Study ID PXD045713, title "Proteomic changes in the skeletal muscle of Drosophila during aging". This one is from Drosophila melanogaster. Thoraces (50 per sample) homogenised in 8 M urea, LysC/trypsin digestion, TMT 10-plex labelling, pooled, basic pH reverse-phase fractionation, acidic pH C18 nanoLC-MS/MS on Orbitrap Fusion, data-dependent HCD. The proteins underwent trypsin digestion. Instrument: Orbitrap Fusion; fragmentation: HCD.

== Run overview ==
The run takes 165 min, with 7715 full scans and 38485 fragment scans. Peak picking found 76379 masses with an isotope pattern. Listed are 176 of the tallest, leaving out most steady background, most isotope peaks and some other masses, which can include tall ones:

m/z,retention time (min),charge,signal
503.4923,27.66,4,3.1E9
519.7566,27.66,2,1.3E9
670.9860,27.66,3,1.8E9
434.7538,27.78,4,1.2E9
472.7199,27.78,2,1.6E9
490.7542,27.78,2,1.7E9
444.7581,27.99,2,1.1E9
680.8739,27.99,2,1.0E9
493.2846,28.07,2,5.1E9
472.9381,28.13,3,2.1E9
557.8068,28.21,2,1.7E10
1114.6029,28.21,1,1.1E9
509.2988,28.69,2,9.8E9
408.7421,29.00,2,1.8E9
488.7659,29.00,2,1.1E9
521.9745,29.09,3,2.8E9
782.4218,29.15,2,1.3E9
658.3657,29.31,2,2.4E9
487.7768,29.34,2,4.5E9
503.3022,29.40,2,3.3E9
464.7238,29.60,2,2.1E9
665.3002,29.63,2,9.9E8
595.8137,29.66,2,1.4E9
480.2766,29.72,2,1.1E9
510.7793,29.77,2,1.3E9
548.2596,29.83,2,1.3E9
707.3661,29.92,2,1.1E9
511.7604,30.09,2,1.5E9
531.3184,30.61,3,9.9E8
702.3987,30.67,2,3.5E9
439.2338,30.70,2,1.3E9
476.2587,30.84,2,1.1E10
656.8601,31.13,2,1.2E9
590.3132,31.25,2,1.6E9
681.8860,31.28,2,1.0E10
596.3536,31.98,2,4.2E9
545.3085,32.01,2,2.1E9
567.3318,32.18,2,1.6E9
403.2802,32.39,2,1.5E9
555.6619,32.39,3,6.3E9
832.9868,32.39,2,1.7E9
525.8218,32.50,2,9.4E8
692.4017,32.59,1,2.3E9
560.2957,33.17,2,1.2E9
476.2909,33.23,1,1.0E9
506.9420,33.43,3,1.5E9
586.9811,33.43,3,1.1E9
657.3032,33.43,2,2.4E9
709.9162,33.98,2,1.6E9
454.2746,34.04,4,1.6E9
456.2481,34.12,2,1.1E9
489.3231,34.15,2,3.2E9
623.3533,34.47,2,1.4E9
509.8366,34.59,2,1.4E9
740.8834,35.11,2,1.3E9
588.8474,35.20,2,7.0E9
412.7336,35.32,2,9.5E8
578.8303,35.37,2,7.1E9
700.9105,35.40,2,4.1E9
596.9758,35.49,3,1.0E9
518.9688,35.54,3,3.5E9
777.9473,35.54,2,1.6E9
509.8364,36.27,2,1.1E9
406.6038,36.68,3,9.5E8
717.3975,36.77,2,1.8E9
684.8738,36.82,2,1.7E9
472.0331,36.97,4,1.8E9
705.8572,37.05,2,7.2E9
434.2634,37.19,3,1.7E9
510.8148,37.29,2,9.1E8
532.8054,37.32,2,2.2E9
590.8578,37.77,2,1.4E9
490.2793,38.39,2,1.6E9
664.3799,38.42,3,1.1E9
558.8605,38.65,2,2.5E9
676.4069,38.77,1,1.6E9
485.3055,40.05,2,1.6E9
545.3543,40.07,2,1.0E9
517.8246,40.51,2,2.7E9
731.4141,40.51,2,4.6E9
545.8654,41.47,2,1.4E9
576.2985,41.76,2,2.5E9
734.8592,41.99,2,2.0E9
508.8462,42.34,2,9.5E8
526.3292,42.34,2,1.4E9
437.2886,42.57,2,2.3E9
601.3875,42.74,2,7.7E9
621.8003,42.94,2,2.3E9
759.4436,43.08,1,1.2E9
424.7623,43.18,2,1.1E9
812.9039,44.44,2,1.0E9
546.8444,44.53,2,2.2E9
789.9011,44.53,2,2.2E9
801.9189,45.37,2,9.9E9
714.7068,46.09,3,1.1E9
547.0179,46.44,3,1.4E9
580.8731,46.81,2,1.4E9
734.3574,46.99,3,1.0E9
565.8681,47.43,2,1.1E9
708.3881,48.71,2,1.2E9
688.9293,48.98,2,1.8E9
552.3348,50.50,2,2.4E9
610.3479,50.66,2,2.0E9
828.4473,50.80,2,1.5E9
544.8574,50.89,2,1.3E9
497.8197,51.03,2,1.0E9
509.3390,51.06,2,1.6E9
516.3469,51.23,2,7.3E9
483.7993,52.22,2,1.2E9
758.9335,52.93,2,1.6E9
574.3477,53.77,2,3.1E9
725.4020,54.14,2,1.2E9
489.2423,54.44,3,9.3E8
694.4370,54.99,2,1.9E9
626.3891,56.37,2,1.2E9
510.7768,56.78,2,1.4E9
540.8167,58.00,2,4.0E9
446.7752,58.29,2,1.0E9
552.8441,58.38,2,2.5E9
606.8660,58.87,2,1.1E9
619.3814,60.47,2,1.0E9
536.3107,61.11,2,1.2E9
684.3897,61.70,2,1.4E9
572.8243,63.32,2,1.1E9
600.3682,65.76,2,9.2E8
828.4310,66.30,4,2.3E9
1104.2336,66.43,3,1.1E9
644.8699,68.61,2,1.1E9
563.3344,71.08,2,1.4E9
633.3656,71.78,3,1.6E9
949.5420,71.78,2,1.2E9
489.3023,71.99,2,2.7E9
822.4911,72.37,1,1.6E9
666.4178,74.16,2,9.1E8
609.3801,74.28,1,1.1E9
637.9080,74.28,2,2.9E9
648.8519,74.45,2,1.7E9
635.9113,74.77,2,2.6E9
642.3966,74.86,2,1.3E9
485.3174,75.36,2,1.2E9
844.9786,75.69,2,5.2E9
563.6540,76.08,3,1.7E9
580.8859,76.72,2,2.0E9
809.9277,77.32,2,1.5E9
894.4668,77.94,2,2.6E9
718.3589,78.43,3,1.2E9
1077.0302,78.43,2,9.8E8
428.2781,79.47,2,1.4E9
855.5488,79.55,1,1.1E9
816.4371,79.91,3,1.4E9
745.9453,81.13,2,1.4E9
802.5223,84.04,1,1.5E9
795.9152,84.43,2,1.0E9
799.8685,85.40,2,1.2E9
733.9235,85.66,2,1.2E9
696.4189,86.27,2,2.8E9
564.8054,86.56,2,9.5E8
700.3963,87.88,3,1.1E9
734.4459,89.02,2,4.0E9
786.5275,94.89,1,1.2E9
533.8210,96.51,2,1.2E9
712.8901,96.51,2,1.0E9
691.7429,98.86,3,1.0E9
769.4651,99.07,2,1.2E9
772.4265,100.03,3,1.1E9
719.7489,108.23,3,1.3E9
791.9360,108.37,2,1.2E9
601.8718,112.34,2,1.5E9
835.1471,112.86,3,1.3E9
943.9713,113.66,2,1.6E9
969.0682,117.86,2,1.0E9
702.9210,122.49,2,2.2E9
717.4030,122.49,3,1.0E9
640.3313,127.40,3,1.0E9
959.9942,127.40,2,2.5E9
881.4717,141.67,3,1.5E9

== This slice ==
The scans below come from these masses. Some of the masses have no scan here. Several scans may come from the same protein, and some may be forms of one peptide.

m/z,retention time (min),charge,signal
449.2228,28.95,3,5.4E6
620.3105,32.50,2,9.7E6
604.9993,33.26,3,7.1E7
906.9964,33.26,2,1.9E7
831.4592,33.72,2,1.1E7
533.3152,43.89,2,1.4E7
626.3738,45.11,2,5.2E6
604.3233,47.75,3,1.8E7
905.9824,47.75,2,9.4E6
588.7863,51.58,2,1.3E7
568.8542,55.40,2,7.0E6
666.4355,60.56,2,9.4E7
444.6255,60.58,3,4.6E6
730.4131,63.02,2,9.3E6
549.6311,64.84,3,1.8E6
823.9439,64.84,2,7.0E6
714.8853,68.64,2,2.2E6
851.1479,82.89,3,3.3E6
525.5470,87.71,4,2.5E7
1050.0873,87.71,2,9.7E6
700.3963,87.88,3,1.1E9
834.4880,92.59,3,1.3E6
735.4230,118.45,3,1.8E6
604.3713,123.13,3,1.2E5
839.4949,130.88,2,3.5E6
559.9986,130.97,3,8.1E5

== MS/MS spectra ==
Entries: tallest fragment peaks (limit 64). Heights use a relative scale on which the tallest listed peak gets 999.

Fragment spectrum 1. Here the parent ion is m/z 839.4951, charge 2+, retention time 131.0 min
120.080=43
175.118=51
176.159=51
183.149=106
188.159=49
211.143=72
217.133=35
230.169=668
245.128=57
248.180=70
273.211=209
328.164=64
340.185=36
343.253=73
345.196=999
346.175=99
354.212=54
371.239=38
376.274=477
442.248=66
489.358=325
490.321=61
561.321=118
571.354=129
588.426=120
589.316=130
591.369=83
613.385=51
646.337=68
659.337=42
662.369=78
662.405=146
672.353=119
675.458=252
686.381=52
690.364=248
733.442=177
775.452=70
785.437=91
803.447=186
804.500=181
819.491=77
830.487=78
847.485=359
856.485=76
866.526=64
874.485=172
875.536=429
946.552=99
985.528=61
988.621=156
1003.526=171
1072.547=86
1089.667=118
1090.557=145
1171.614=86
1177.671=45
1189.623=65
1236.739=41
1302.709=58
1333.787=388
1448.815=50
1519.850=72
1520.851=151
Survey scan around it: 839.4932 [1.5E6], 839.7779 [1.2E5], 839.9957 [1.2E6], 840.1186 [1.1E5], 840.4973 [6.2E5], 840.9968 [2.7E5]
Marked peaks:
- 376.274: y1
- 489.358: y2
- 588.426: y3
- 675.458: y4
- 804.500: y5
- 875.536: y6
- 988.621: y7
- 1089.667: y8
- 1236.739: y9
- 1333.787: y10
- 345.196: b1
- 442.248: b2
- 589.316: b3
- 690.364: b4
- 803.447: b5
- 874.485: b6
- 1003.526: b7
- 1090.557: b8
- 1189.623: b9
- 1302.709: b10
- 672.353: b4-H2O
- 785.437: b5-H2O
- 1072.547: b8-H2O
- 1171.614: b9-H2O
- 561.321: a3
- 662.369: a4
- 775.452: a5
- 830.487: precursor-H2O^2
- 217.133: internal PF-CO
- 245.128: internal PF
- 328.164: internal PFT-H2O
- 346.175: internal PFT
- 659.337: internal PFTIAE
- 120.080: immonium F
- 230.169: intact tag
Sequence: (+229.16)-DPFTIAESVLK(+229.16) 0.99
From: Guanine nucleotide-binding protein-like 3 homolog (Ns1, Q8MT06)

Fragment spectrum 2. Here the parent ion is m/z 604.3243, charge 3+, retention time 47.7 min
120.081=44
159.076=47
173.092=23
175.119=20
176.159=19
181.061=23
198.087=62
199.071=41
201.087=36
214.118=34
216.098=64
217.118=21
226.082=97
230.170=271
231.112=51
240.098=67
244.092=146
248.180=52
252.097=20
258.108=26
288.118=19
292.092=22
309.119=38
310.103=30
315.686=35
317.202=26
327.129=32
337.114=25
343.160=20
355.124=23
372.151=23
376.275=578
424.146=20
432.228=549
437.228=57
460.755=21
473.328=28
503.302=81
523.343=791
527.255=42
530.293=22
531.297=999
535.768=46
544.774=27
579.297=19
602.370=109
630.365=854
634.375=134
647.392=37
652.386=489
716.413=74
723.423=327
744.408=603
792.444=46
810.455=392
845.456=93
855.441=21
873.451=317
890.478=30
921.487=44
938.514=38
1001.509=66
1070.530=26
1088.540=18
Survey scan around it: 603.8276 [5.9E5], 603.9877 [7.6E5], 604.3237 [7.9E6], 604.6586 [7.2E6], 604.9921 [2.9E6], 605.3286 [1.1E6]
Marked peaks:
- 376.275: y1
- 523.343: y2
- 652.386: y3
- 723.423: y4
- 810.455: y5
- 938.514: y6
- 317.202: b1
- 432.228: b2
- 531.297: b3
- 630.365: b4
- 744.408: b5
- 873.451: b6
- 1001.509: b7
- 1088.540: b8
- 634.375: y3-H2O
- 792.444: y5-H2O
- 921.487: y6-NH3
- 460.755: y6-H2O^2
- 855.441: b6-H2O
- 1070.530: b8-H2O
- 503.302: a3
- 602.370: a4
- 716.413: a5
- 845.456: a6
- 159.076: internal SA
- 173.092: internal AE-CO
- 198.087: internal QS-H2O
- 201.087: internal AE
- 214.118: internal VN
- 216.098: internal QS
- 226.082: internal NE-H2O
- 240.098: internal EQ-H2O
- 244.092: internal NE
- 258.108: internal EQ
- 288.118: internal SAE
- 343.160: internal VNE
- 372.151: internal NEQ
- 120.081: immonium F
- 230.170: intact tag
Sequence: (+229.16)-SDVVNEQSAEFK(+229.16) 0.99
From: Protein odr-4 homolog (CG10616, Q9VTX8)

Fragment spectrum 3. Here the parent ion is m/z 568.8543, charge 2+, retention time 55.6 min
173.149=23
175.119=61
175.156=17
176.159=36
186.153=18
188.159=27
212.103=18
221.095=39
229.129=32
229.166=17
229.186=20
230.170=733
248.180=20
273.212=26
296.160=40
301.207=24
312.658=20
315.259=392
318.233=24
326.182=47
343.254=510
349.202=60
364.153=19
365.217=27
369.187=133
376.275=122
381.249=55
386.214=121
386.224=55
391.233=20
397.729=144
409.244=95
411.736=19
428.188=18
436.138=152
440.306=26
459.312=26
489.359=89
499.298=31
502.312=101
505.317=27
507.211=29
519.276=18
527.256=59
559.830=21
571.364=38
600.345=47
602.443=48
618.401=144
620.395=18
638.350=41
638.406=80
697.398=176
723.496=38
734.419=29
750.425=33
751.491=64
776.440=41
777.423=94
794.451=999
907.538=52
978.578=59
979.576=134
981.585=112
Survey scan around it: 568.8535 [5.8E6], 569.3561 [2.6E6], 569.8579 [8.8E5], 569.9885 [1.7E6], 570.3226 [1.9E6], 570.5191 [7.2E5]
Marked peaks:
- 175.119: y1
- 386.214: y4
- 499.298: y5
- 600.345: y6
- 697.398: y7
- 349.202: y7^2
- 794.451: y8
- 397.729: y8^2
- 343.254: b1
- 440.306: b2
- 638.406: b4
- 751.491: b5
- 369.187: y4-NH3
- 776.440: y8-H2O
- 777.423: y8-NH3
- 620.395: b4-H2O
- 315.259: a1
- 723.496: a5
- 212.103: internal PGG
- 296.160: internal PPT
- 409.244: internal PPTI
- 230.170: intact tag
Sequence: (+229.16)-LPPTIPGGR 0.85 or anything else 0.15
From: Protein phosphatase methylesterase 1 (Dmel\CG5068, Q95R98)

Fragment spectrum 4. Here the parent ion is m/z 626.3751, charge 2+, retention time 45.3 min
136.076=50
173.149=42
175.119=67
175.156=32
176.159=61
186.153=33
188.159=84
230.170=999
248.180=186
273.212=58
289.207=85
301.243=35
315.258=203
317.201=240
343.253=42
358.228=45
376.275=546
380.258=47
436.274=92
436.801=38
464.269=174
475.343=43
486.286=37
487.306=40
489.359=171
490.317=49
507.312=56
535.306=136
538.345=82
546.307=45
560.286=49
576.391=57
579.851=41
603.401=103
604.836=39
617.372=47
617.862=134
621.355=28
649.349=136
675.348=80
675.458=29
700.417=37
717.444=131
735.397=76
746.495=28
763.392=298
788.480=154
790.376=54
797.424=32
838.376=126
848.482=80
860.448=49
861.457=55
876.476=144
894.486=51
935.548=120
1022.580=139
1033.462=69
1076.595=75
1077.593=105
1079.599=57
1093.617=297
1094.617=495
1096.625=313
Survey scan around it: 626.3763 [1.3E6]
Marked peaks:
- 376.275: y1
- 489.359: y2
- 603.401: y3
- 717.444: y4
- 788.480: y5
- 935.548: y6
- 317.201: b1
- 464.269: b2
- 535.306: b3
- 649.349: b4
- 763.392: b5
- 876.476: b6
- 700.417: y4-NH3
- 289.207: a1
- 436.274: a2
- 507.312: a3
- 621.355: a4
- 735.397: a5
- 848.482: a6
- 617.372: precursor-H2O^2
- 617.862: precursor-NH3^2
- 230.170: intact tag
Sequence: (+229.16)-SFANNIK(+229.16) 0.99
From: LD36945p (Dmel\CG16812, Q9VK18)

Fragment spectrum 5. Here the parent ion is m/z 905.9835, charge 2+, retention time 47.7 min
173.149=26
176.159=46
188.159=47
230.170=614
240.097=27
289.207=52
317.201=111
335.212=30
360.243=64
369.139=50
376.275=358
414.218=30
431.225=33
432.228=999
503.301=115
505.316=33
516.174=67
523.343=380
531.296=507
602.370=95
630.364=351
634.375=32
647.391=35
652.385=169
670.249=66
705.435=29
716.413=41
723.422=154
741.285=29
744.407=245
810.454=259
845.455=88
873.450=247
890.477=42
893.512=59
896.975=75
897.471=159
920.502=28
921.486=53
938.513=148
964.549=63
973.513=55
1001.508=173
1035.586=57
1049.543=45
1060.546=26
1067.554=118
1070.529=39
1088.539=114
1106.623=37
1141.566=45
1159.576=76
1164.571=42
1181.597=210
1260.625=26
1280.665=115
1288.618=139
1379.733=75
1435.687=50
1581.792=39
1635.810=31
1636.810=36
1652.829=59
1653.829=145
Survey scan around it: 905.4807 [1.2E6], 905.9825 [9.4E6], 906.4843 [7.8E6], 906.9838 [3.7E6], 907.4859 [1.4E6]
The same neutral mass as scan 2, at another charge and at about the same time. Recurring here: that scan's b7, b8, y1, y2, y3, y4, y5 and y6.
Marked peaks:
- 376.275: y1
- 523.343: y2
- 652.385: y3
- 723.422: y4
- 810.454: y5
- 938.513: y6
- 1067.554: y7
- 1181.597: y8
- 1280.665: y9
- 1379.733: y10
- 317.201: b1
- 432.228: b2
- 531.296: b3
- 630.364: b4
- 744.407: b5
- 873.450: b6
- 1001.508: b7
- 1088.539: b8
- 1159.576: b9
- 1288.618: b10
- 1435.687: b11
- 634.375: y3-H2O
- 920.502: y6-H2O
- 921.486: y6-NH3
- 1049.543: y7-H2O
- 1164.571: y8-NH3
- 414.218: b2-H2O
- 1070.529: b8-H2O
- 1141.566: b9-H2O
- 289.207: a1
- 503.301: a3
- 602.370: a4
- 716.413: a5
- 845.455: a6
- 973.513: a7
- 1060.546: a8
- 1260.625: a10
- 896.975: precursor-H2O^2
- 897.471: precursor-NH3^2
- 230.170: intact tag
Sequence: (+229.16)-SDVVNEQSAEFK(+229.16) 0.99
From: Protein odr-4 homolog (CG10616, Q9VTX8)

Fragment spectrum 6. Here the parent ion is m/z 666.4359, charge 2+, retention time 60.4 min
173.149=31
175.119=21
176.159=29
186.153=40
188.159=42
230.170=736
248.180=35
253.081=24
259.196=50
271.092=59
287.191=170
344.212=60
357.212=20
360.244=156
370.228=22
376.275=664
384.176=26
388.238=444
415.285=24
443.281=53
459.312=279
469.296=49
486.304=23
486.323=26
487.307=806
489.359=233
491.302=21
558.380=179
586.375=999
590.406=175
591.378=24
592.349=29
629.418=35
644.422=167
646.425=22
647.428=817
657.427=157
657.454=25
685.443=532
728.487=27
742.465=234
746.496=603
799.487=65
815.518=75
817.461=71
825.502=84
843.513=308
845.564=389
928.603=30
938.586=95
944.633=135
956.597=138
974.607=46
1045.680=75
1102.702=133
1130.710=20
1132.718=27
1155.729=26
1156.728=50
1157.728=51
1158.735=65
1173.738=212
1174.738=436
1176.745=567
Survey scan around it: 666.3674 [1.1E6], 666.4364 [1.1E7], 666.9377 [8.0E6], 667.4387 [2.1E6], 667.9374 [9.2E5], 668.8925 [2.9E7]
Marked peaks:
- 376.275: y1
- 489.359: y2
- 590.406: y3
- 647.428: y4
- 746.496: y5
- 845.564: y6
- 944.633: y7
- 1045.680: y8
- 287.191: b1
- 388.238: b2
- 487.307: b3
- 586.375: b4
- 685.443: b5
- 742.465: b6
- 843.513: b7
- 956.597: b8
- 629.418: y4-H2O
- 728.487: y5-H2O
- 370.228: b2-H2O
- 469.296: b3-H2O
- 825.502: b7-H2O
- 938.586: b8-H2O
- 259.196: a1
- 360.244: a2
- 459.312: a3
- 558.380: a4
- 815.518: a7
- 928.603: a8
- 657.427: precursor-H2O^2
- 357.212: internal VVGT
- 230.170: intact tag
Sequence: (+229.16)-GTVVVGTIK(+229.16) 0.99
From: Elongation factor Tu, mitochondrial (mEFTu2, Q7K3V6)

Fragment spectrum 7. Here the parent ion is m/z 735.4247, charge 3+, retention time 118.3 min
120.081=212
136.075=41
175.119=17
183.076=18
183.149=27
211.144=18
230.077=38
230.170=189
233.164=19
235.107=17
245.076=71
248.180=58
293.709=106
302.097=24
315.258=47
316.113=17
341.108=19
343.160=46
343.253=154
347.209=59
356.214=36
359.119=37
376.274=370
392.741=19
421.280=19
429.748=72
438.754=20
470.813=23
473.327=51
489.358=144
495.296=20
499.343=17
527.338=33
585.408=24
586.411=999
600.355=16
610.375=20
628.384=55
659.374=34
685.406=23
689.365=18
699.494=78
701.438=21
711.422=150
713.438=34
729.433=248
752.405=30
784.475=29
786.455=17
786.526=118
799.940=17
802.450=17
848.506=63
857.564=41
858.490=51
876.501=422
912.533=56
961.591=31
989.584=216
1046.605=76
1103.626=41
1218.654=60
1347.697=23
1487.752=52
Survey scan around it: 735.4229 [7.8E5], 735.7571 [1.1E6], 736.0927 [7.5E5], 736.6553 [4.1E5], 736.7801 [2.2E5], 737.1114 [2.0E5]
Marked peaks:
- 376.274: y1
- 489.358: y2
- 586.411: y3
- 293.709: y3^2
- 699.494: y4
- 786.526: y5
- 857.564: y6
- 343.253: b1
- 527.338: b3
- 628.384: b4
- 729.433: b5
- 876.501: b6
- 989.584: b7
- 1046.605: b8
- 1103.626: b9
- 1218.654: b10
- 1347.697: b11
- 610.375: b4-H2O
- 711.422: b5-H2O
- 858.490: b6-H2O
- 1487.752: b13-H2O
- 315.258: a1
- 499.343: a3
- 701.438: a5
- 848.506: a6
- 961.591: a7
- 183.149: internal LP-CO
- 211.144: internal LP
- 230.077: internal GGD
- 245.076: internal DE
- 302.097: internal GDE
- 316.113: internal DEA
- 343.160: internal IGGD
- 359.119: internal GGDE
- 120.081: immonium F
- 230.170: intact tag
Sequence: (+229.16)-LPSTTFIGGDEASLPLK(+229.16) 0.99
From: 2-oxoglutarate dehydrogenase, mitochondrial (Ogdh1, A8JNU6)

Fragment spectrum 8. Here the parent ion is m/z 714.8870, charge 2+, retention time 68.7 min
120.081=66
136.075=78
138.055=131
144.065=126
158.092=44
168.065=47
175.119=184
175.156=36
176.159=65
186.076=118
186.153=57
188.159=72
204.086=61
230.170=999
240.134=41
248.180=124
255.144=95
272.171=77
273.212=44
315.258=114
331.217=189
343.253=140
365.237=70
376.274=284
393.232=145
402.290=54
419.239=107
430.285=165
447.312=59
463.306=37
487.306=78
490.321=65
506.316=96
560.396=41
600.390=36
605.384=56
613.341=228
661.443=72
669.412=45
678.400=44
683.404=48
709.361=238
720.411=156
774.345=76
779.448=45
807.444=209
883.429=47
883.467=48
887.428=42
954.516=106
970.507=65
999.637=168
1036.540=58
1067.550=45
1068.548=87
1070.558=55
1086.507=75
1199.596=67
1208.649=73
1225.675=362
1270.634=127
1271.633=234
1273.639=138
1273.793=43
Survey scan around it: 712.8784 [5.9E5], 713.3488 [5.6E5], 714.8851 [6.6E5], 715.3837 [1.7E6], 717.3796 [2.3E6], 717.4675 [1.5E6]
Marked peaks:
- 175.119: y1
- 709.361: y6
- 1036.540: y9
- 393.232: b1
- 506.316: b2
- 605.384: b3
- 720.411: b4
- 883.467: b5
- 970.507: b6
- 158.092: y1-NH3
- 365.237: a1
- 136.075: immonium Y
- 230.170: intact tag
Sequence: (+229.16)-YLVDYSLGNR 0.99
From: FI03643p (polybromo-RA, B7FNJ0)

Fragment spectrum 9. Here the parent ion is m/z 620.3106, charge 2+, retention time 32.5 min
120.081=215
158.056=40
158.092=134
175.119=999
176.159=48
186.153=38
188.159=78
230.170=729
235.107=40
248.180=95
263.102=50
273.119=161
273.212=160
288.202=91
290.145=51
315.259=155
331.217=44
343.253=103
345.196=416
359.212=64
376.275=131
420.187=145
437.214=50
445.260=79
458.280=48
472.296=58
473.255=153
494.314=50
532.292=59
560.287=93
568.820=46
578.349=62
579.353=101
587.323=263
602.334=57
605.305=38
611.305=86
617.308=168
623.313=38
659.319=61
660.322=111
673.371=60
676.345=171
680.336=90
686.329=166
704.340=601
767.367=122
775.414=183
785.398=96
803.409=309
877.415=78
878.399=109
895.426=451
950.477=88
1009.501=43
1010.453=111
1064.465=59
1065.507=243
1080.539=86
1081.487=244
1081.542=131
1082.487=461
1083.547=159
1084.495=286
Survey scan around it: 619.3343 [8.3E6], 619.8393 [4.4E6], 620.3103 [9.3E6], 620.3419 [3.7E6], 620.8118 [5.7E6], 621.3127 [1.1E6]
Marked peaks:
- 175.119: y1
- 290.145: y2
- 437.214: y3
- 623.313: y5
- 680.336: y6
- 767.367: y7
- 895.426: y8
- 345.196: b1
- 473.255: b2
- 560.287: b3
- 617.308: b4
- 704.340: b5
- 803.409: b6
- 950.477: b7
- 1065.507: b8
- 158.092: y1-NH3
- 273.119: y2-NH3
- 420.187: y3-NH3
- 605.305: y5-H2O
- 877.415: y8-H2O
- 878.399: y8-NH3
- 686.329: b5-H2O
- 785.398: b6-H2O
- 445.260: a2
- 532.292: a3
- 676.345: a5
- 775.414: a6
- 611.305: precursor-H2O^2
- 235.107: internal FD-CO
- 263.102: internal FD
- 120.081: immonium F
- 230.170: intact tag
Sequence: (+229.16)-DQSGSVFDR 0.99
From: LD36945p (Dmel\CG16812, Q9VK18)

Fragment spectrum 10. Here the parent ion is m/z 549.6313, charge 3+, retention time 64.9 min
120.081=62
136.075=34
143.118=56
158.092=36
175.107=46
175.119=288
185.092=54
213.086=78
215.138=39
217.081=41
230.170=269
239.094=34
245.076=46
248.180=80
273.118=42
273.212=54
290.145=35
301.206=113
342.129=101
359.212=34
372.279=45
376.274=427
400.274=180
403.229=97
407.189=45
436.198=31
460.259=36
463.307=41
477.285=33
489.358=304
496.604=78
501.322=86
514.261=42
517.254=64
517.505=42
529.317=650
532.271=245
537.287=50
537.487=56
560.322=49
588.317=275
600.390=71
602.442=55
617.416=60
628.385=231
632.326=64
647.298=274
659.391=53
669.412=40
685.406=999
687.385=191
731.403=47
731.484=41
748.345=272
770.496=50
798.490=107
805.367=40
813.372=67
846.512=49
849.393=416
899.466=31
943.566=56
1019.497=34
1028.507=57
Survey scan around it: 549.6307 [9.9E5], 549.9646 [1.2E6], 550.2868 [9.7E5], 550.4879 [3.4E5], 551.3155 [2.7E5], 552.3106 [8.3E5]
Marked peaks:
- 175.119: y1
- 290.145: y2
- 403.229: y3
- 532.271: y4
- 647.298: y5
- 748.345: y6
- 849.393: y7
- 1019.497: y9
- 301.206: b1
- 400.274: b2
- 529.317: b3
- 628.385: b4
- 685.406: b5
- 798.490: b6
- 158.092: y1-NH3
- 273.118: y2-NH3
- 514.261: y4-H2O
- 273.212: a1
- 372.279: a2
- 501.322: a3
- 600.390: a4
- 770.496: a6
- 215.138: internal IT
- 217.081: internal TD
- 245.076: internal DE
- 230.170: intact tag
Sequence: (+229.16)-AVEVGITTDELDR 0.99
From: Methionine aminopeptidase (MAP1A, Q9VC48)

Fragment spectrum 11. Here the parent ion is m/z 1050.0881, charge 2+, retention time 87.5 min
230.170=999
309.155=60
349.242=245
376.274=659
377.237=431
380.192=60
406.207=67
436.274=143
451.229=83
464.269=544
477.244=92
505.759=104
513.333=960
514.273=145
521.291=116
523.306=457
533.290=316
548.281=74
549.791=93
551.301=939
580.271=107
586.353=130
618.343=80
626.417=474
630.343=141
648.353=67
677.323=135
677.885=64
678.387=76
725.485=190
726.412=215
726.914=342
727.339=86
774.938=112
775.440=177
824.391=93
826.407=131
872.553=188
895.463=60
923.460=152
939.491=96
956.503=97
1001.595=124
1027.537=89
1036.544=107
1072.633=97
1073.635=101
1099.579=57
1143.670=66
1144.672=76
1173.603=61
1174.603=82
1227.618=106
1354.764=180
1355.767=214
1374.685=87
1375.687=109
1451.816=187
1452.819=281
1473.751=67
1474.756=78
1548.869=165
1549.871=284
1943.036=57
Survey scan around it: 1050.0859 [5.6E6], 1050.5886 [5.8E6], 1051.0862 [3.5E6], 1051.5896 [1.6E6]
Marked peaks:
- 376.274: y1
- 513.333: y2
- 626.417: y3
- 725.485: y4
- 872.553: y5
- 1001.595: y6
- 1072.633: y7
- 1143.670: y8
- 1354.764: y10
- 677.885: y10^2
- 1451.816: y11
- 726.412: y11^2
- 1548.869: y12
- 774.938: y12^2
- 377.237: b1
- 464.269: b2
- 551.301: b3
- 648.353: b4
- 956.503: b7
- 1027.537: b8
- 1227.618: b10
- 1374.685: b11
- 1473.751: b12
- 533.290: b3-H2O
- 630.343: b4-H2O
- 349.242: a1
- 436.274: a2
- 523.306: a3
- 309.155: internal PPN
- 380.192: internal PPNA
- 406.207: internal PPPN
- 451.229: internal PPNAA
- 477.244: internal PPPNA
- 548.281: internal PPPNAA
- 580.271: internal PPNAAE
- 230.170: intact tag
- 678.387: y10^2+i
- 726.914: y11^2+i
- 775.440: y12^2+i
- 1073.635: y7+i
- 1144.672: y8+i
- 1355.767: y10+i
- 1375.687: b11+i
- 1452.819: y11+i
- 1474.756: b12+i
- 1549.871: y12+i
Sequence: (+229.16)-FSSPPPNAAEFVIHK(+229.16) 0.99
From: 2-oxoglutarate dehydrogenase, mitochondrial (Ogdh1, A8JNU6)

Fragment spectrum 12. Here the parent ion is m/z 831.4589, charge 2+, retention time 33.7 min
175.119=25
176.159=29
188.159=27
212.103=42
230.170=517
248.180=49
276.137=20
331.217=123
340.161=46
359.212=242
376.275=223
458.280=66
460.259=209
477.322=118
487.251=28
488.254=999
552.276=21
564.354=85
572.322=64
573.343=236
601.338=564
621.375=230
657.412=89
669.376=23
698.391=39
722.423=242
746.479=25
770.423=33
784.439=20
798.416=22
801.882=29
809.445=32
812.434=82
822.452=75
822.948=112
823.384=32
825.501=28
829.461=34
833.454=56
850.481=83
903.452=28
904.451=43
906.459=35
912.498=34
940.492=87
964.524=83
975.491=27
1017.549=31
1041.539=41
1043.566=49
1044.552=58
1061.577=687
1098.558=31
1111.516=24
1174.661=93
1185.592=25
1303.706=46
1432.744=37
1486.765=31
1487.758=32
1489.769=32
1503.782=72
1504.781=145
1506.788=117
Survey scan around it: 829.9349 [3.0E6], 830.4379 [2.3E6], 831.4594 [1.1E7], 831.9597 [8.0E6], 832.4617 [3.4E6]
Marked peaks:
- 376.275: y1
- 477.322: y2
- 564.354: y3
- 621.375: y4
- 722.423: y5
- 850.481: y6
- 964.524: y7
- 1061.577: y8
- 1174.661: y9
- 1303.706: y10
- 359.212: b1
- 488.254: b2
- 601.338: b3
- 698.391: b4
- 812.434: b5
- 940.492: b6
- 1041.539: b7
- 1098.558: b8
- 1185.592: b9
- 833.454: y6-NH3
- 1043.566: y8-H2O
- 1044.552: y8-NH3
- 331.217: a1
- 460.259: a2
- 573.343: a3
- 784.439: a5
- 912.498: a6
- 822.452: precursor-H2O^2
- 822.948: precursor-NH3^2
- 212.103: internal PN
- 340.161: internal PNQ
- 230.170: intact tag
Sequence: (+229.16)-EELPNQTGSTK(+229.16) 0.99
From: Ubiquitin carboxyl-terminal hydrolase 32 (Usp32, M9PD06)

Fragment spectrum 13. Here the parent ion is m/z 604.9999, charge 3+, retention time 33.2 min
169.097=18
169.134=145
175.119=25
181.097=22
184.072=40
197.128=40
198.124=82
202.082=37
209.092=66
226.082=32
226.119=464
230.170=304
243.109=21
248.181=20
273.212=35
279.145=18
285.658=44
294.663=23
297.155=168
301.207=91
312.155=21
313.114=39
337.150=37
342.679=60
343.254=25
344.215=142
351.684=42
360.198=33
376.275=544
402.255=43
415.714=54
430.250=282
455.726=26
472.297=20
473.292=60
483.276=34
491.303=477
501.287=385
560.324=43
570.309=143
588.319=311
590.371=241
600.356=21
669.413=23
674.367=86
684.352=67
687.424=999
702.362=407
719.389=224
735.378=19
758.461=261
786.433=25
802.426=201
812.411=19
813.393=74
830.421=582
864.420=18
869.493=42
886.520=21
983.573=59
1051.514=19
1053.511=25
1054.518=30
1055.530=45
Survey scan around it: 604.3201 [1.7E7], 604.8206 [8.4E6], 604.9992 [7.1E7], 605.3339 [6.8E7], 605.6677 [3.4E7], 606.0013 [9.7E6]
Marked peaks:
- 376.275: y1
- 491.303: y2
- 590.371: y3
- 687.424: y4
- 344.215: y4^2
- 758.461: y5
- 886.520: y6
- 983.573: y7
- 301.207: b1
- 430.250: b2
- 501.287: b3
- 588.319: b4
- 702.362: b5
- 830.421: b6
- 1055.530: b8
- 669.413: y4-H2O
- 869.493: y6-NH3
- 483.276: b3-H2O
- 570.309: b4-H2O
- 684.352: b5-H2O
- 812.411: b6-H2O
- 813.393: b6-NH3
- 273.212: a1
- 402.255: a2
- 473.292: a3
- 560.324: a4
- 674.367: a5
- 802.426: a6
- 169.097: internal AP
- 169.134: internal PV-CO
- 184.072: internal SN-H2O
- 197.128: internal PV
- 198.124: internal QP-CO
- 202.082: internal SN
- 226.119: internal QP
- 243.109: internal NQ
- 297.155: internal PQA
- 312.155: internal PVD
- 230.170: intact tag
Sequence: (+229.16)-AEASNQPQAPVDK(+229.16) 0.99
From: Cuticular protein 72Ec (Cpr72Ec, Q9VV46)

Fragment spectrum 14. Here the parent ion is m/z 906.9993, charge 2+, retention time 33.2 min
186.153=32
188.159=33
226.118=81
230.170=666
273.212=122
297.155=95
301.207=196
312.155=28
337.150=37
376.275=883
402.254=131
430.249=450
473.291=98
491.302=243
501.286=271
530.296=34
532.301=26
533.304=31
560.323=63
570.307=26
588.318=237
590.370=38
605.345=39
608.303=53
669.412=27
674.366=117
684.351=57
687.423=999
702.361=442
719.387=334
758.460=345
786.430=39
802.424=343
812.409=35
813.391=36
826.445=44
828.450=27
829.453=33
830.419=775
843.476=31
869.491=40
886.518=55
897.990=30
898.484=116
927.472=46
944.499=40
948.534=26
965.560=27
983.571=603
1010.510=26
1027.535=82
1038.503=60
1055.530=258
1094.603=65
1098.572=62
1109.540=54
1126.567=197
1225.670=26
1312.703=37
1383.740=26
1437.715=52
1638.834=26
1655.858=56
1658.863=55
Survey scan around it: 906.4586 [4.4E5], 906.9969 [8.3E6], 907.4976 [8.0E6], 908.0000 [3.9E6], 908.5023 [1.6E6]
The same neutral mass as scan 13, in a different charge state and at about the same time. Recurring here: scan 13's b8, y1, y2, y3, y4, y5, y6 and y7.
Marked peaks:
- 376.275: y1
- 491.302: y2
- 590.370: y3
- 687.423: y4
- 758.460: y5
- 886.518: y6
- 983.571: y7
- 1225.670: y9
- 1312.703: y10
- 1383.740: y11
- 301.207: b1
- 430.249: b2
- 501.286: b3
- 588.318: b4
- 702.361: b5
- 830.419: b6
- 927.472: b7
- 1055.530: b8
- 1126.567: b9
- 1437.715: b12
- 669.412: y4-H2O
- 869.491: y6-NH3
- 965.560: y7-H2O
- 1094.603: y8-NH3
- 570.307: b4-H2O
- 684.351: b5-H2O
- 812.409: b6-H2O
- 813.391: b6-NH3
- 1038.503: b8-NH3
- 1109.540: b9-NH3
- 273.212: a1
- 402.254: a2
- 473.291: a3
- 560.323: a4
- 674.366: a5
- 802.424: a6
- 1027.535: a8
- 1098.572: a9
- 897.990: precursor-H2O^2
- 898.484: precursor-NH3^2
- 226.118: internal QP
- 297.155: internal PQA
- 312.155: internal PVD
- 608.303: internal PQAPVD
- 230.170: intact tag
Sequence: (+229.16)-AEASNQPQAPVDK(+229.16) 0.99
From: Cuticular protein 72Ec (Cpr72Ec, Q9VV46)

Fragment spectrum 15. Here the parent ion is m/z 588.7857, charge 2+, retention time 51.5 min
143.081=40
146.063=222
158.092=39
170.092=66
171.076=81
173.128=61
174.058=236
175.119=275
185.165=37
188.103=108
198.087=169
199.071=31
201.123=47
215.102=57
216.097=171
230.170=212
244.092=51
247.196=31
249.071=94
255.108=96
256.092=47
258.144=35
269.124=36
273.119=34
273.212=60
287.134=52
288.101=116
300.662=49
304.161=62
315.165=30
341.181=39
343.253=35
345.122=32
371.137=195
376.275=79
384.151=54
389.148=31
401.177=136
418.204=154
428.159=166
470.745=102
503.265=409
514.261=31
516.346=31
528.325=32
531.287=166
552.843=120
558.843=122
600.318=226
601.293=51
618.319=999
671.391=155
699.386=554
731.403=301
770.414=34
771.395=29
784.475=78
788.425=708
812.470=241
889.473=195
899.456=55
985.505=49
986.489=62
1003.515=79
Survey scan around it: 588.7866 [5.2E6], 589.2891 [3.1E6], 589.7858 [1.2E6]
Marked peaks:
- 175.119: y1
- 304.161: y2
- 418.204: y3
- 531.287: y4
- 618.319: y5
- 731.403: y6
- 788.425: y7
- 889.473: y8
- 1003.515: y9
- 174.058: b1
- 288.101: b2
- 389.148: b3
- 158.092: y1-NH3
- 287.134: y2-NH3
- 401.177: y3-NH3
- 514.261: y4-NH3
- 601.293: y5-NH3
- 770.414: y7-H2O
- 771.395: y7-NH3
- 985.505: y9-H2O
- 986.489: y9-NH3
- 371.137: b3-H2O
- 428.159: b4-H2O
- 146.063: a1
- 173.128: internal IS-CO
- 188.103: internal NT-CO
- 198.087: internal NT-H2O
- 201.123: internal IS
- 216.097: internal NT
- 244.092: internal NE
- 255.108: internal NTG-H2O
- 258.144: internal GIS
- 273.119: internal NTG
- 315.165: internal SLN
Sequence: (+42.01)-MNTGISLNER 0.99
From: RE74585p (Dmel\CG9775, Q9VN39)

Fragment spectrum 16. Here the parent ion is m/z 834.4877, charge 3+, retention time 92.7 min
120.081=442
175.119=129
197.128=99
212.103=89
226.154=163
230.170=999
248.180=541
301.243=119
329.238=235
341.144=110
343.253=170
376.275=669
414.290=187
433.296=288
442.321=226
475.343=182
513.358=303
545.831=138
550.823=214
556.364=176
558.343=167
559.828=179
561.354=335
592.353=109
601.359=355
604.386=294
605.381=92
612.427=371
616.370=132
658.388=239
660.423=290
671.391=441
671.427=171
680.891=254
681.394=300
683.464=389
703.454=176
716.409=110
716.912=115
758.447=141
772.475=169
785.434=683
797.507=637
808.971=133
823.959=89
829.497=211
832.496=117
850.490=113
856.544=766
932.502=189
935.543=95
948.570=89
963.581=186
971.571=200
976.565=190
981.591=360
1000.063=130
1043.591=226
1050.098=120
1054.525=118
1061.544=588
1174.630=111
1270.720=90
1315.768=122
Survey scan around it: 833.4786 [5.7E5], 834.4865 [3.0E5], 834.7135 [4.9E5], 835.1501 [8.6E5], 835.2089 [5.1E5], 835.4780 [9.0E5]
Marked peaks:
- 376.275: y1
- 433.296: y2
- 561.354: y3
- 660.423: y4
- 856.544: y6
- 971.571: y7
- 1270.720: y10
- 343.253: b1
- 414.290: b2
- 513.358: b3
- 612.427: b4
- 683.464: b5
- 797.507: b6
- 981.591: b8
- 559.828: b9^2
- 616.370: b10^2
- 680.891: b11^2
- 716.409: b12^2
- 963.581: b8-H2O
- 550.823: b9-H2O^2
- 230.170: intact tag
- 681.394: b11^2+i
- 716.912: b12^2+i
Sequence: (+229.16)-LAVVANPSHLEAVDPVVQGK(+229.16) 0.99
From: 2-oxoglutarate dehydrogenase, mitochondrial (Ogdh1, A8JNU6)

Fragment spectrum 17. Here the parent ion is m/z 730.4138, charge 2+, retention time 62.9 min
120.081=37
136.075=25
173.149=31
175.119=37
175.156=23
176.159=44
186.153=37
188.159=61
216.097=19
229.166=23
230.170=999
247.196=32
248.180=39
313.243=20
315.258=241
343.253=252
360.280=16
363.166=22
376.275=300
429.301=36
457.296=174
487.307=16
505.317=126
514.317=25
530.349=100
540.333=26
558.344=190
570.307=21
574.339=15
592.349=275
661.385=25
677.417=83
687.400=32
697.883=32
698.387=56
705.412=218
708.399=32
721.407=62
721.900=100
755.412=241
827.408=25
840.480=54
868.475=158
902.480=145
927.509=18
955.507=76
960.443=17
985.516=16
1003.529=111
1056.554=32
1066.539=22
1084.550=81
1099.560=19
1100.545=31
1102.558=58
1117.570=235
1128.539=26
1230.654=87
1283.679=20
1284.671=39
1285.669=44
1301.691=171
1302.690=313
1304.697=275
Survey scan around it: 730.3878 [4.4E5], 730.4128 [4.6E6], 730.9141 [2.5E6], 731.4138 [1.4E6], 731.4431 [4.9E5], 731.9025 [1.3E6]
Marked peaks:
- 376.275: y1
- 505.317: y2
- 592.349: y3
- 755.412: y4
- 902.480: y5
- 1003.529: y6
- 1117.570: y7
- 343.253: b1
- 457.296: b2
- 558.344: b3
- 705.412: b4
- 868.475: b5
- 955.507: b6
- 1084.550: b7
- 487.307: y2-H2O
- 574.339: y3-H2O
- 985.516: y6-H2O
- 1099.560: y7-H2O
- 1100.545: y7-NH3
- 540.333: b3-H2O
- 687.400: b4-H2O
- 1066.539: b7-H2O
- 315.258: a1
- 429.301: a2
- 530.349: a3
- 677.417: a4
- 840.480: a5
- 927.509: a6
- 1056.554: a7
- 721.407: precursor-H2O^2
- 721.900: precursor-NH3^2
- 216.097: internal NT
- 363.166: internal NTF
- 120.081: immonium F
- 136.075: immonium Y
- 230.170: intact tag
Sequence: (+229.16)-INTFYSEK(+229.16) 0.99
From: Solute carrier family 53 member 1 (PXo, Q9VRR2)

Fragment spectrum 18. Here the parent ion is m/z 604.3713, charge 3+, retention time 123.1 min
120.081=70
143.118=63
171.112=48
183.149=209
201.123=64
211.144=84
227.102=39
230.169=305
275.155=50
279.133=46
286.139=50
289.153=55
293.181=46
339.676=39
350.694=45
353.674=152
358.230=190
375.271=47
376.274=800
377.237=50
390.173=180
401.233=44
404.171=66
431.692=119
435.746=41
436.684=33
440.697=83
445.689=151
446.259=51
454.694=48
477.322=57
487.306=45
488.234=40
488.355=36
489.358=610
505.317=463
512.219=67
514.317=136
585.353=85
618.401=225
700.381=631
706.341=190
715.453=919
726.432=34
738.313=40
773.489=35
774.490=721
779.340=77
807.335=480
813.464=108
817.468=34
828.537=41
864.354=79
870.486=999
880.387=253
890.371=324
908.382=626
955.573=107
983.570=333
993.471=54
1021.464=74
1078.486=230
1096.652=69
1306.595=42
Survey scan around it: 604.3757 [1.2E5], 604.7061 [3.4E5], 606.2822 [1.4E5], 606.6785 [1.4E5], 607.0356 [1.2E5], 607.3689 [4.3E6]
Marked peaks:
- 376.274: y1
- 505.317: y2
- 618.401: y3
- 715.453: y4
- 358.230: y4^2
- 828.537: y5
- 401.233: b2
- 514.317: b3
- 585.353: b4
- 700.381: b5
- 813.464: b6
- 870.486: b7
- 983.570: b8
- 1096.652: b9
- 487.306: y2-H2O
- 955.573: a8
- 143.118: internal LG-CO
- 171.112: internal LG
- 183.149: internal LP-CO
- 211.144: internal LP
- 286.139: internal DLG
- 230.169: intact tag
Sequence: (+229.16)-GNLADLGLLPIEK(+229.16) 0.99
From: RE07815p (Ugt317A1, Q9W228)

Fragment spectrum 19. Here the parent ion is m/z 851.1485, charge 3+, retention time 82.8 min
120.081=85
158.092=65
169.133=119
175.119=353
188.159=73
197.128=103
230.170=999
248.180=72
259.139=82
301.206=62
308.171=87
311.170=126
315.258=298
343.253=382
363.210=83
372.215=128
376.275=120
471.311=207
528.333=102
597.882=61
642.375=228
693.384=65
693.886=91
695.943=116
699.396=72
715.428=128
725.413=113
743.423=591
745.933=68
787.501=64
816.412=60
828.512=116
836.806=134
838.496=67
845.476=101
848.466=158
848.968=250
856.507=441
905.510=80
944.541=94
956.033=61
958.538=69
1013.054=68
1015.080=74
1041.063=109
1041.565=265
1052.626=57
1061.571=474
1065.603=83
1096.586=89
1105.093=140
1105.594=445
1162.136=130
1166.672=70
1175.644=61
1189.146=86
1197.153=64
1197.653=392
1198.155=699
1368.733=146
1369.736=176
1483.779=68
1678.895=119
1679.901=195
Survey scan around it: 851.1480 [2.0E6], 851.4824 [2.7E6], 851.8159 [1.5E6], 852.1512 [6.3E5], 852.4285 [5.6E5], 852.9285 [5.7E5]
Marked peaks:
- 175.119: y1
- 1061.571: y9
- 693.384: y12^2
- 848.466: y15^2
- 1041.063: y19^2
- 1105.093: y20^2
- 343.253: b1
- 471.311: b2
- 528.333: b3
- 642.375: b4
- 743.423: b5
- 856.507: b6
- 1052.626: b8
- 1166.672: b9
- 745.933: b12^2
- 158.092: y1-NH3
- 259.139: y2-NH3
- 1368.733: y12-NH3
- 1678.895: y15-NH3
- 1096.586: y20-NH3^2
- 725.413: b5-H2O
- 838.496: b6-H2O
- 315.258: a1
- 715.428: a5
- 828.512: a6
- 845.476: precursor-NH3^3
- 169.133: internal PV-CO
- 197.128: internal PV
- 311.170: internal PVN
- 120.081: immonium F
- 230.170: intact tag
- 693.886: y12^2+i
- 848.968: y15^2+i
- 1041.565: y19^2+i
- 1369.736: y12-NH3+i
- 1679.901: y15-NH3+i
Sequence: (+229.16)-IQGNTIPVNPARPNNVLTFTR 0.99
From: 10-formyltetrahydrofolate dehydrogenase (CG8665, Q6NNU7)

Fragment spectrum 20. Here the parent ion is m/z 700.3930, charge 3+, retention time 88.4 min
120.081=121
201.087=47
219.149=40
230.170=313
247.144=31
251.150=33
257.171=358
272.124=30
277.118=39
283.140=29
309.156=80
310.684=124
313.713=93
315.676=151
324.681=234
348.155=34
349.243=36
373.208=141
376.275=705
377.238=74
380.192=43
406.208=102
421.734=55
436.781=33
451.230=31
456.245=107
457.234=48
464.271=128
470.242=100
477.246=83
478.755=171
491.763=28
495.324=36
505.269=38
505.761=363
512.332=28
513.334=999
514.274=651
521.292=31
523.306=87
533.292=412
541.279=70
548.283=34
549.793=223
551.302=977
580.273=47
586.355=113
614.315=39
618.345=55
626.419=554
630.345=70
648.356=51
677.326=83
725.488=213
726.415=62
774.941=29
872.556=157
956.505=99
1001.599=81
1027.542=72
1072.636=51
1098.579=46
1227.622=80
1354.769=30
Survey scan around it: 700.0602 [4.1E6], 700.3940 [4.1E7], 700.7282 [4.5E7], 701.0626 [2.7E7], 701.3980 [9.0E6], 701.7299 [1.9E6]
The same neutral mass as scan 11, at another charge. Shared peaks include that scan's y3, y4, y5, y6, y7, y10, y11^2 and y12^2.
Marked peaks:
- 376.275: y1
- 513.334: y2
- 257.171: y2^2
- 626.419: y3
- 313.713: y3^2
- 725.488: y4
- 872.556: y5
- 436.781: y5^2
- 1001.599: y6
- 1072.636: y7
- 1354.769: y10
- 726.415: y11^2
- 774.941: y12^2
- 377.238: b1
- 464.271: b2
- 551.302: b3
- 648.356: b4
- 956.505: b7
- 1027.542: b8
- 1098.579: b9
- 1227.622: b10
- 495.324: y2-H2O
- 533.292: b3-H2O
- 630.345: b4-H2O
- 349.243: a1
- 523.306: a3
- 201.087: internal AE
- 219.149: internal FV-CO
- 247.144: internal FV
- 251.150: internal IH
- 272.124: internal SSP
- 277.118: internal EF
- 283.140: internal PNA
- 309.156: internal PPN
- 348.155: internal AEF
- 380.192: internal PPNA
- 406.208: internal PPPN
- 451.230: internal PPNAA
- 477.246: internal PPPNA
- 548.283: internal PPPNAA
- 580.273: internal PPNAAE
- 120.081: immonium F
- 230.170: intact tag
Sequence: (+229.16)-FSSPPPNAAEFVIHK(+229.16) 0.99
From: 2-oxoglutarate dehydrogenase, mitochondrial (Ogdh1, A8JNU6)

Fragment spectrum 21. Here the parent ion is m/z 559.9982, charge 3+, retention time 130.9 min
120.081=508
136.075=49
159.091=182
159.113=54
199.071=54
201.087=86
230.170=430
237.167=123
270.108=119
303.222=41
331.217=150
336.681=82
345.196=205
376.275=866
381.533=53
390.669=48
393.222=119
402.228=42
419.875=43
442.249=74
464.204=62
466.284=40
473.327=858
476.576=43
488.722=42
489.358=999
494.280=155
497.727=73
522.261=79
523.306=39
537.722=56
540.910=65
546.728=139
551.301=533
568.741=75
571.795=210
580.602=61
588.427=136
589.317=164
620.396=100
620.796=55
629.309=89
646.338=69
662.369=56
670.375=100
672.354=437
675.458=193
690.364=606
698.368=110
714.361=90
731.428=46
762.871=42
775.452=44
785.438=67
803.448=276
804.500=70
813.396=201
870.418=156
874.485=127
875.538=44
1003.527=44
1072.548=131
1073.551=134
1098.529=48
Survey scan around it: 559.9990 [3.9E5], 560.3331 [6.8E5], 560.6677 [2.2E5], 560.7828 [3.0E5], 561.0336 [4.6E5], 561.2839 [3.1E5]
The same neutral mass as scan 1, at another charge and at about the same time. Recurring here: scan 1's b6, b7, y1, y2, y3, y4, y5 and y6.
Marked peaks:
- 376.275: y1
- 489.358: y2
- 588.427: y3
- 675.458: y4
- 804.500: y5
- 875.538: y6
- 345.196: b1
- 442.249: b2
- 589.317: b3
- 690.364: b4
- 803.448: b5
- 874.485: b6
- 1003.527: b7
- 672.354: b4-H2O
- 785.438: b5-H2O
- 1072.548: b8-H2O
- 662.369: a4
- 775.452: a5
- 201.087: internal AE
- 120.081: immonium F
- 230.170: intact tag
- 1073.551: b8-H2O+i
Sequence: (+229.16)-DPFTIAESVLK(+229.16) 0.99
From: Guanine nucleotide-binding protein-like 3 homolog (Ns1, Q8MT06)

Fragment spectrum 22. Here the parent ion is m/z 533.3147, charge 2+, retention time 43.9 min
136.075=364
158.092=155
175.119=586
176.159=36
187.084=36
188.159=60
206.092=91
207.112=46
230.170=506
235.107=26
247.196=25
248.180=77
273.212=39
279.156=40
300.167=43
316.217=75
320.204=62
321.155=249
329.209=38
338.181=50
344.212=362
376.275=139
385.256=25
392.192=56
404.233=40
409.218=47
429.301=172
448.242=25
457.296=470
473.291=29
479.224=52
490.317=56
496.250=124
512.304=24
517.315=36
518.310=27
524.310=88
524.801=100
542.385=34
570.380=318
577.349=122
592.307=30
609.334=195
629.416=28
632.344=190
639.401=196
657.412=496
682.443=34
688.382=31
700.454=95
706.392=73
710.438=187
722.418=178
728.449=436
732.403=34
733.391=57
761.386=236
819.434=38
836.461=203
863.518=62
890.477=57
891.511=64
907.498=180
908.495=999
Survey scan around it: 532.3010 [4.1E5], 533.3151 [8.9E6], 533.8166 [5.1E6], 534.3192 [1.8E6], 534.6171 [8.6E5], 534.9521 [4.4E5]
Marked peaks:
- 175.119: y1
- 338.181: y2
- 409.218: y3
- 496.250: y4
- 609.334: y5
- 457.296: b2
- 570.380: b3
- 657.412: b4
- 728.449: b5
- 891.511: b6
- 158.092: y1-NH3
- 321.155: y2-NH3
- 392.192: y3-NH3
- 479.224: y4-NH3
- 592.307: y5-NH3
- 639.401: b4-H2O
- 710.438: b5-H2O
- 429.301: a2
- 542.385: a3
- 629.416: a4
- 700.454: a5
- 863.518: a6
- 524.310: precursor-H2O^2
- 524.801: precursor-NH3^2
- 207.112: internal AY-CO
- 235.107: internal AY
- 136.075: immonium Y
- 230.170: intact tag
Sequence: (+229.16)-QVISAYR 0.85 or anything else 0.15
From: Uncharacterized protein, isoform E (CG17341, A0A1W5PXH3)

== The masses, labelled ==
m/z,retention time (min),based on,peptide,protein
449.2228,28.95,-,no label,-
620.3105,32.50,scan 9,(+229.16)-DQSGSVFDR,LD36945p (Q9VK18)
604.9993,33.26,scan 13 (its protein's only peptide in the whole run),(+229.16)-AEASNQPQAPVDK(+229.16),Cpr72Ec (rests on one peptide)
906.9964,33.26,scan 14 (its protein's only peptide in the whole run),(+229.16)-AEASNQPQAPVDK(+229.16),Cpr72Ec (rests on one peptide)
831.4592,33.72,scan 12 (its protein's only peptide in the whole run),(+229.16)-EELPNQTGSTK(+229.16),Usp32 (rests on one peptide)
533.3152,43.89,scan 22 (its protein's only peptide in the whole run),(+229.16)-QVISAYR,"Uncharacterized protein, isoform E (A0A1W5PXH3) (rests on one peptide)"
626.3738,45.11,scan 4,(+229.16)-SFANNIK(+229.16),LD36945p (Q9VK18)
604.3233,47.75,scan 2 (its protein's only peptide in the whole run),(+229.16)-SDVVNEQSAEFK(+229.16),CG10616 (rests on one peptide)
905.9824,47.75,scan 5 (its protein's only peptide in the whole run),(+229.16)-SDVVNEQSAEFK(+229.16),CG10616 (rests on one peptide)
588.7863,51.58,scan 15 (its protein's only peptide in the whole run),(+42.01)-MNTGISLNER,RE74585p (Q9VN39) (rests on one peptide)
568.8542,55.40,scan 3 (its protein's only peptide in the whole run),(+229.16)-LPPTIPGGR,Protein phosphatase methylesterase 1 (Q95R98) (rests on one peptide)
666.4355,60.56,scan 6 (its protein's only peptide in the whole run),(+229.16)-GTVVVGTIK(+229.16),mEFTu2 (rests on one peptide)
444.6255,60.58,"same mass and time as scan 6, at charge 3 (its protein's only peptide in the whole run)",(+229.16)-GTVVVGTIK(+229.16),mEFTu2 (rests on one peptide)
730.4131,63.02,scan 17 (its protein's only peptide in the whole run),(+229.16)-INTFYSEK(+229.16),PXo (rests on one peptide)
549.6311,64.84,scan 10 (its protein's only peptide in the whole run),(+229.16)-AVEVGITTDELDR,MAP1A (rests on one peptide)
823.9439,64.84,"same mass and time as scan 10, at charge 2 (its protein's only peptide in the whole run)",(+229.16)-AVEVGITTDELDR,MAP1A (rests on one peptide)
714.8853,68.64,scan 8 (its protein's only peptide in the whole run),(+229.16)-YLVDYSLGNR,polybromo-RA (rests on one peptide)
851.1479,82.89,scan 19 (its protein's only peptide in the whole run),(+229.16)-IQGNTIPVNPARPNNVLTFTR,10-formyltetrahydrofolate dehydrogenase (Q6NNU7) (rests on one peptide)
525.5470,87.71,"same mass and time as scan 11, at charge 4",(+229.16)-FSSPPPNAAEFVIHK(+229.16),Ogdh1
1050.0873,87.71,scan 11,(+229.16)-FSSPPPNAAEFVIHK(+229.16),Ogdh1
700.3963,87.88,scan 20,(+229.16)-FSSPPPNAAEFVIHK(+229.16),Ogdh1
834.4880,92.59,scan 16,(+229.16)-LAVVANPSHLEAVDPVVQGK(+229.16),Ogdh1
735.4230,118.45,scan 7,(+229.16)-LPSTTFIGGDEASLPLK(+229.16),Ogdh1
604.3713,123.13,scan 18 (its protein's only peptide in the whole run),(+229.16)-GNLADLGLLPIEK(+229.16),Ugt317A1 (rests on one peptide)
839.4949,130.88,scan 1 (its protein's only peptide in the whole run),(+229.16)-DPFTIAESVLK(+229.16),Ns1 (rests on one peptide)
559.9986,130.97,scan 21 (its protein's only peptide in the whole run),(+229.16)-DPFTIAESVLK(+229.16),Ns1 (rests on one peptide)

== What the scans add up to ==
- Scans 4 and 9: 2 peptides of LD36945p (Dmel\CG16812, Q9VK18). These scans cover residues 330-336 and 440-448 of its 455 residues.
- Scans 7, 11, 16 and 20: 3 peptides of 2-oxoglutarate dehydrogenase, mitochondrial (Ogdh1, A8JNU6). These scans cover residues 183-199, 362-381 and 612-626 of its 1105 residues.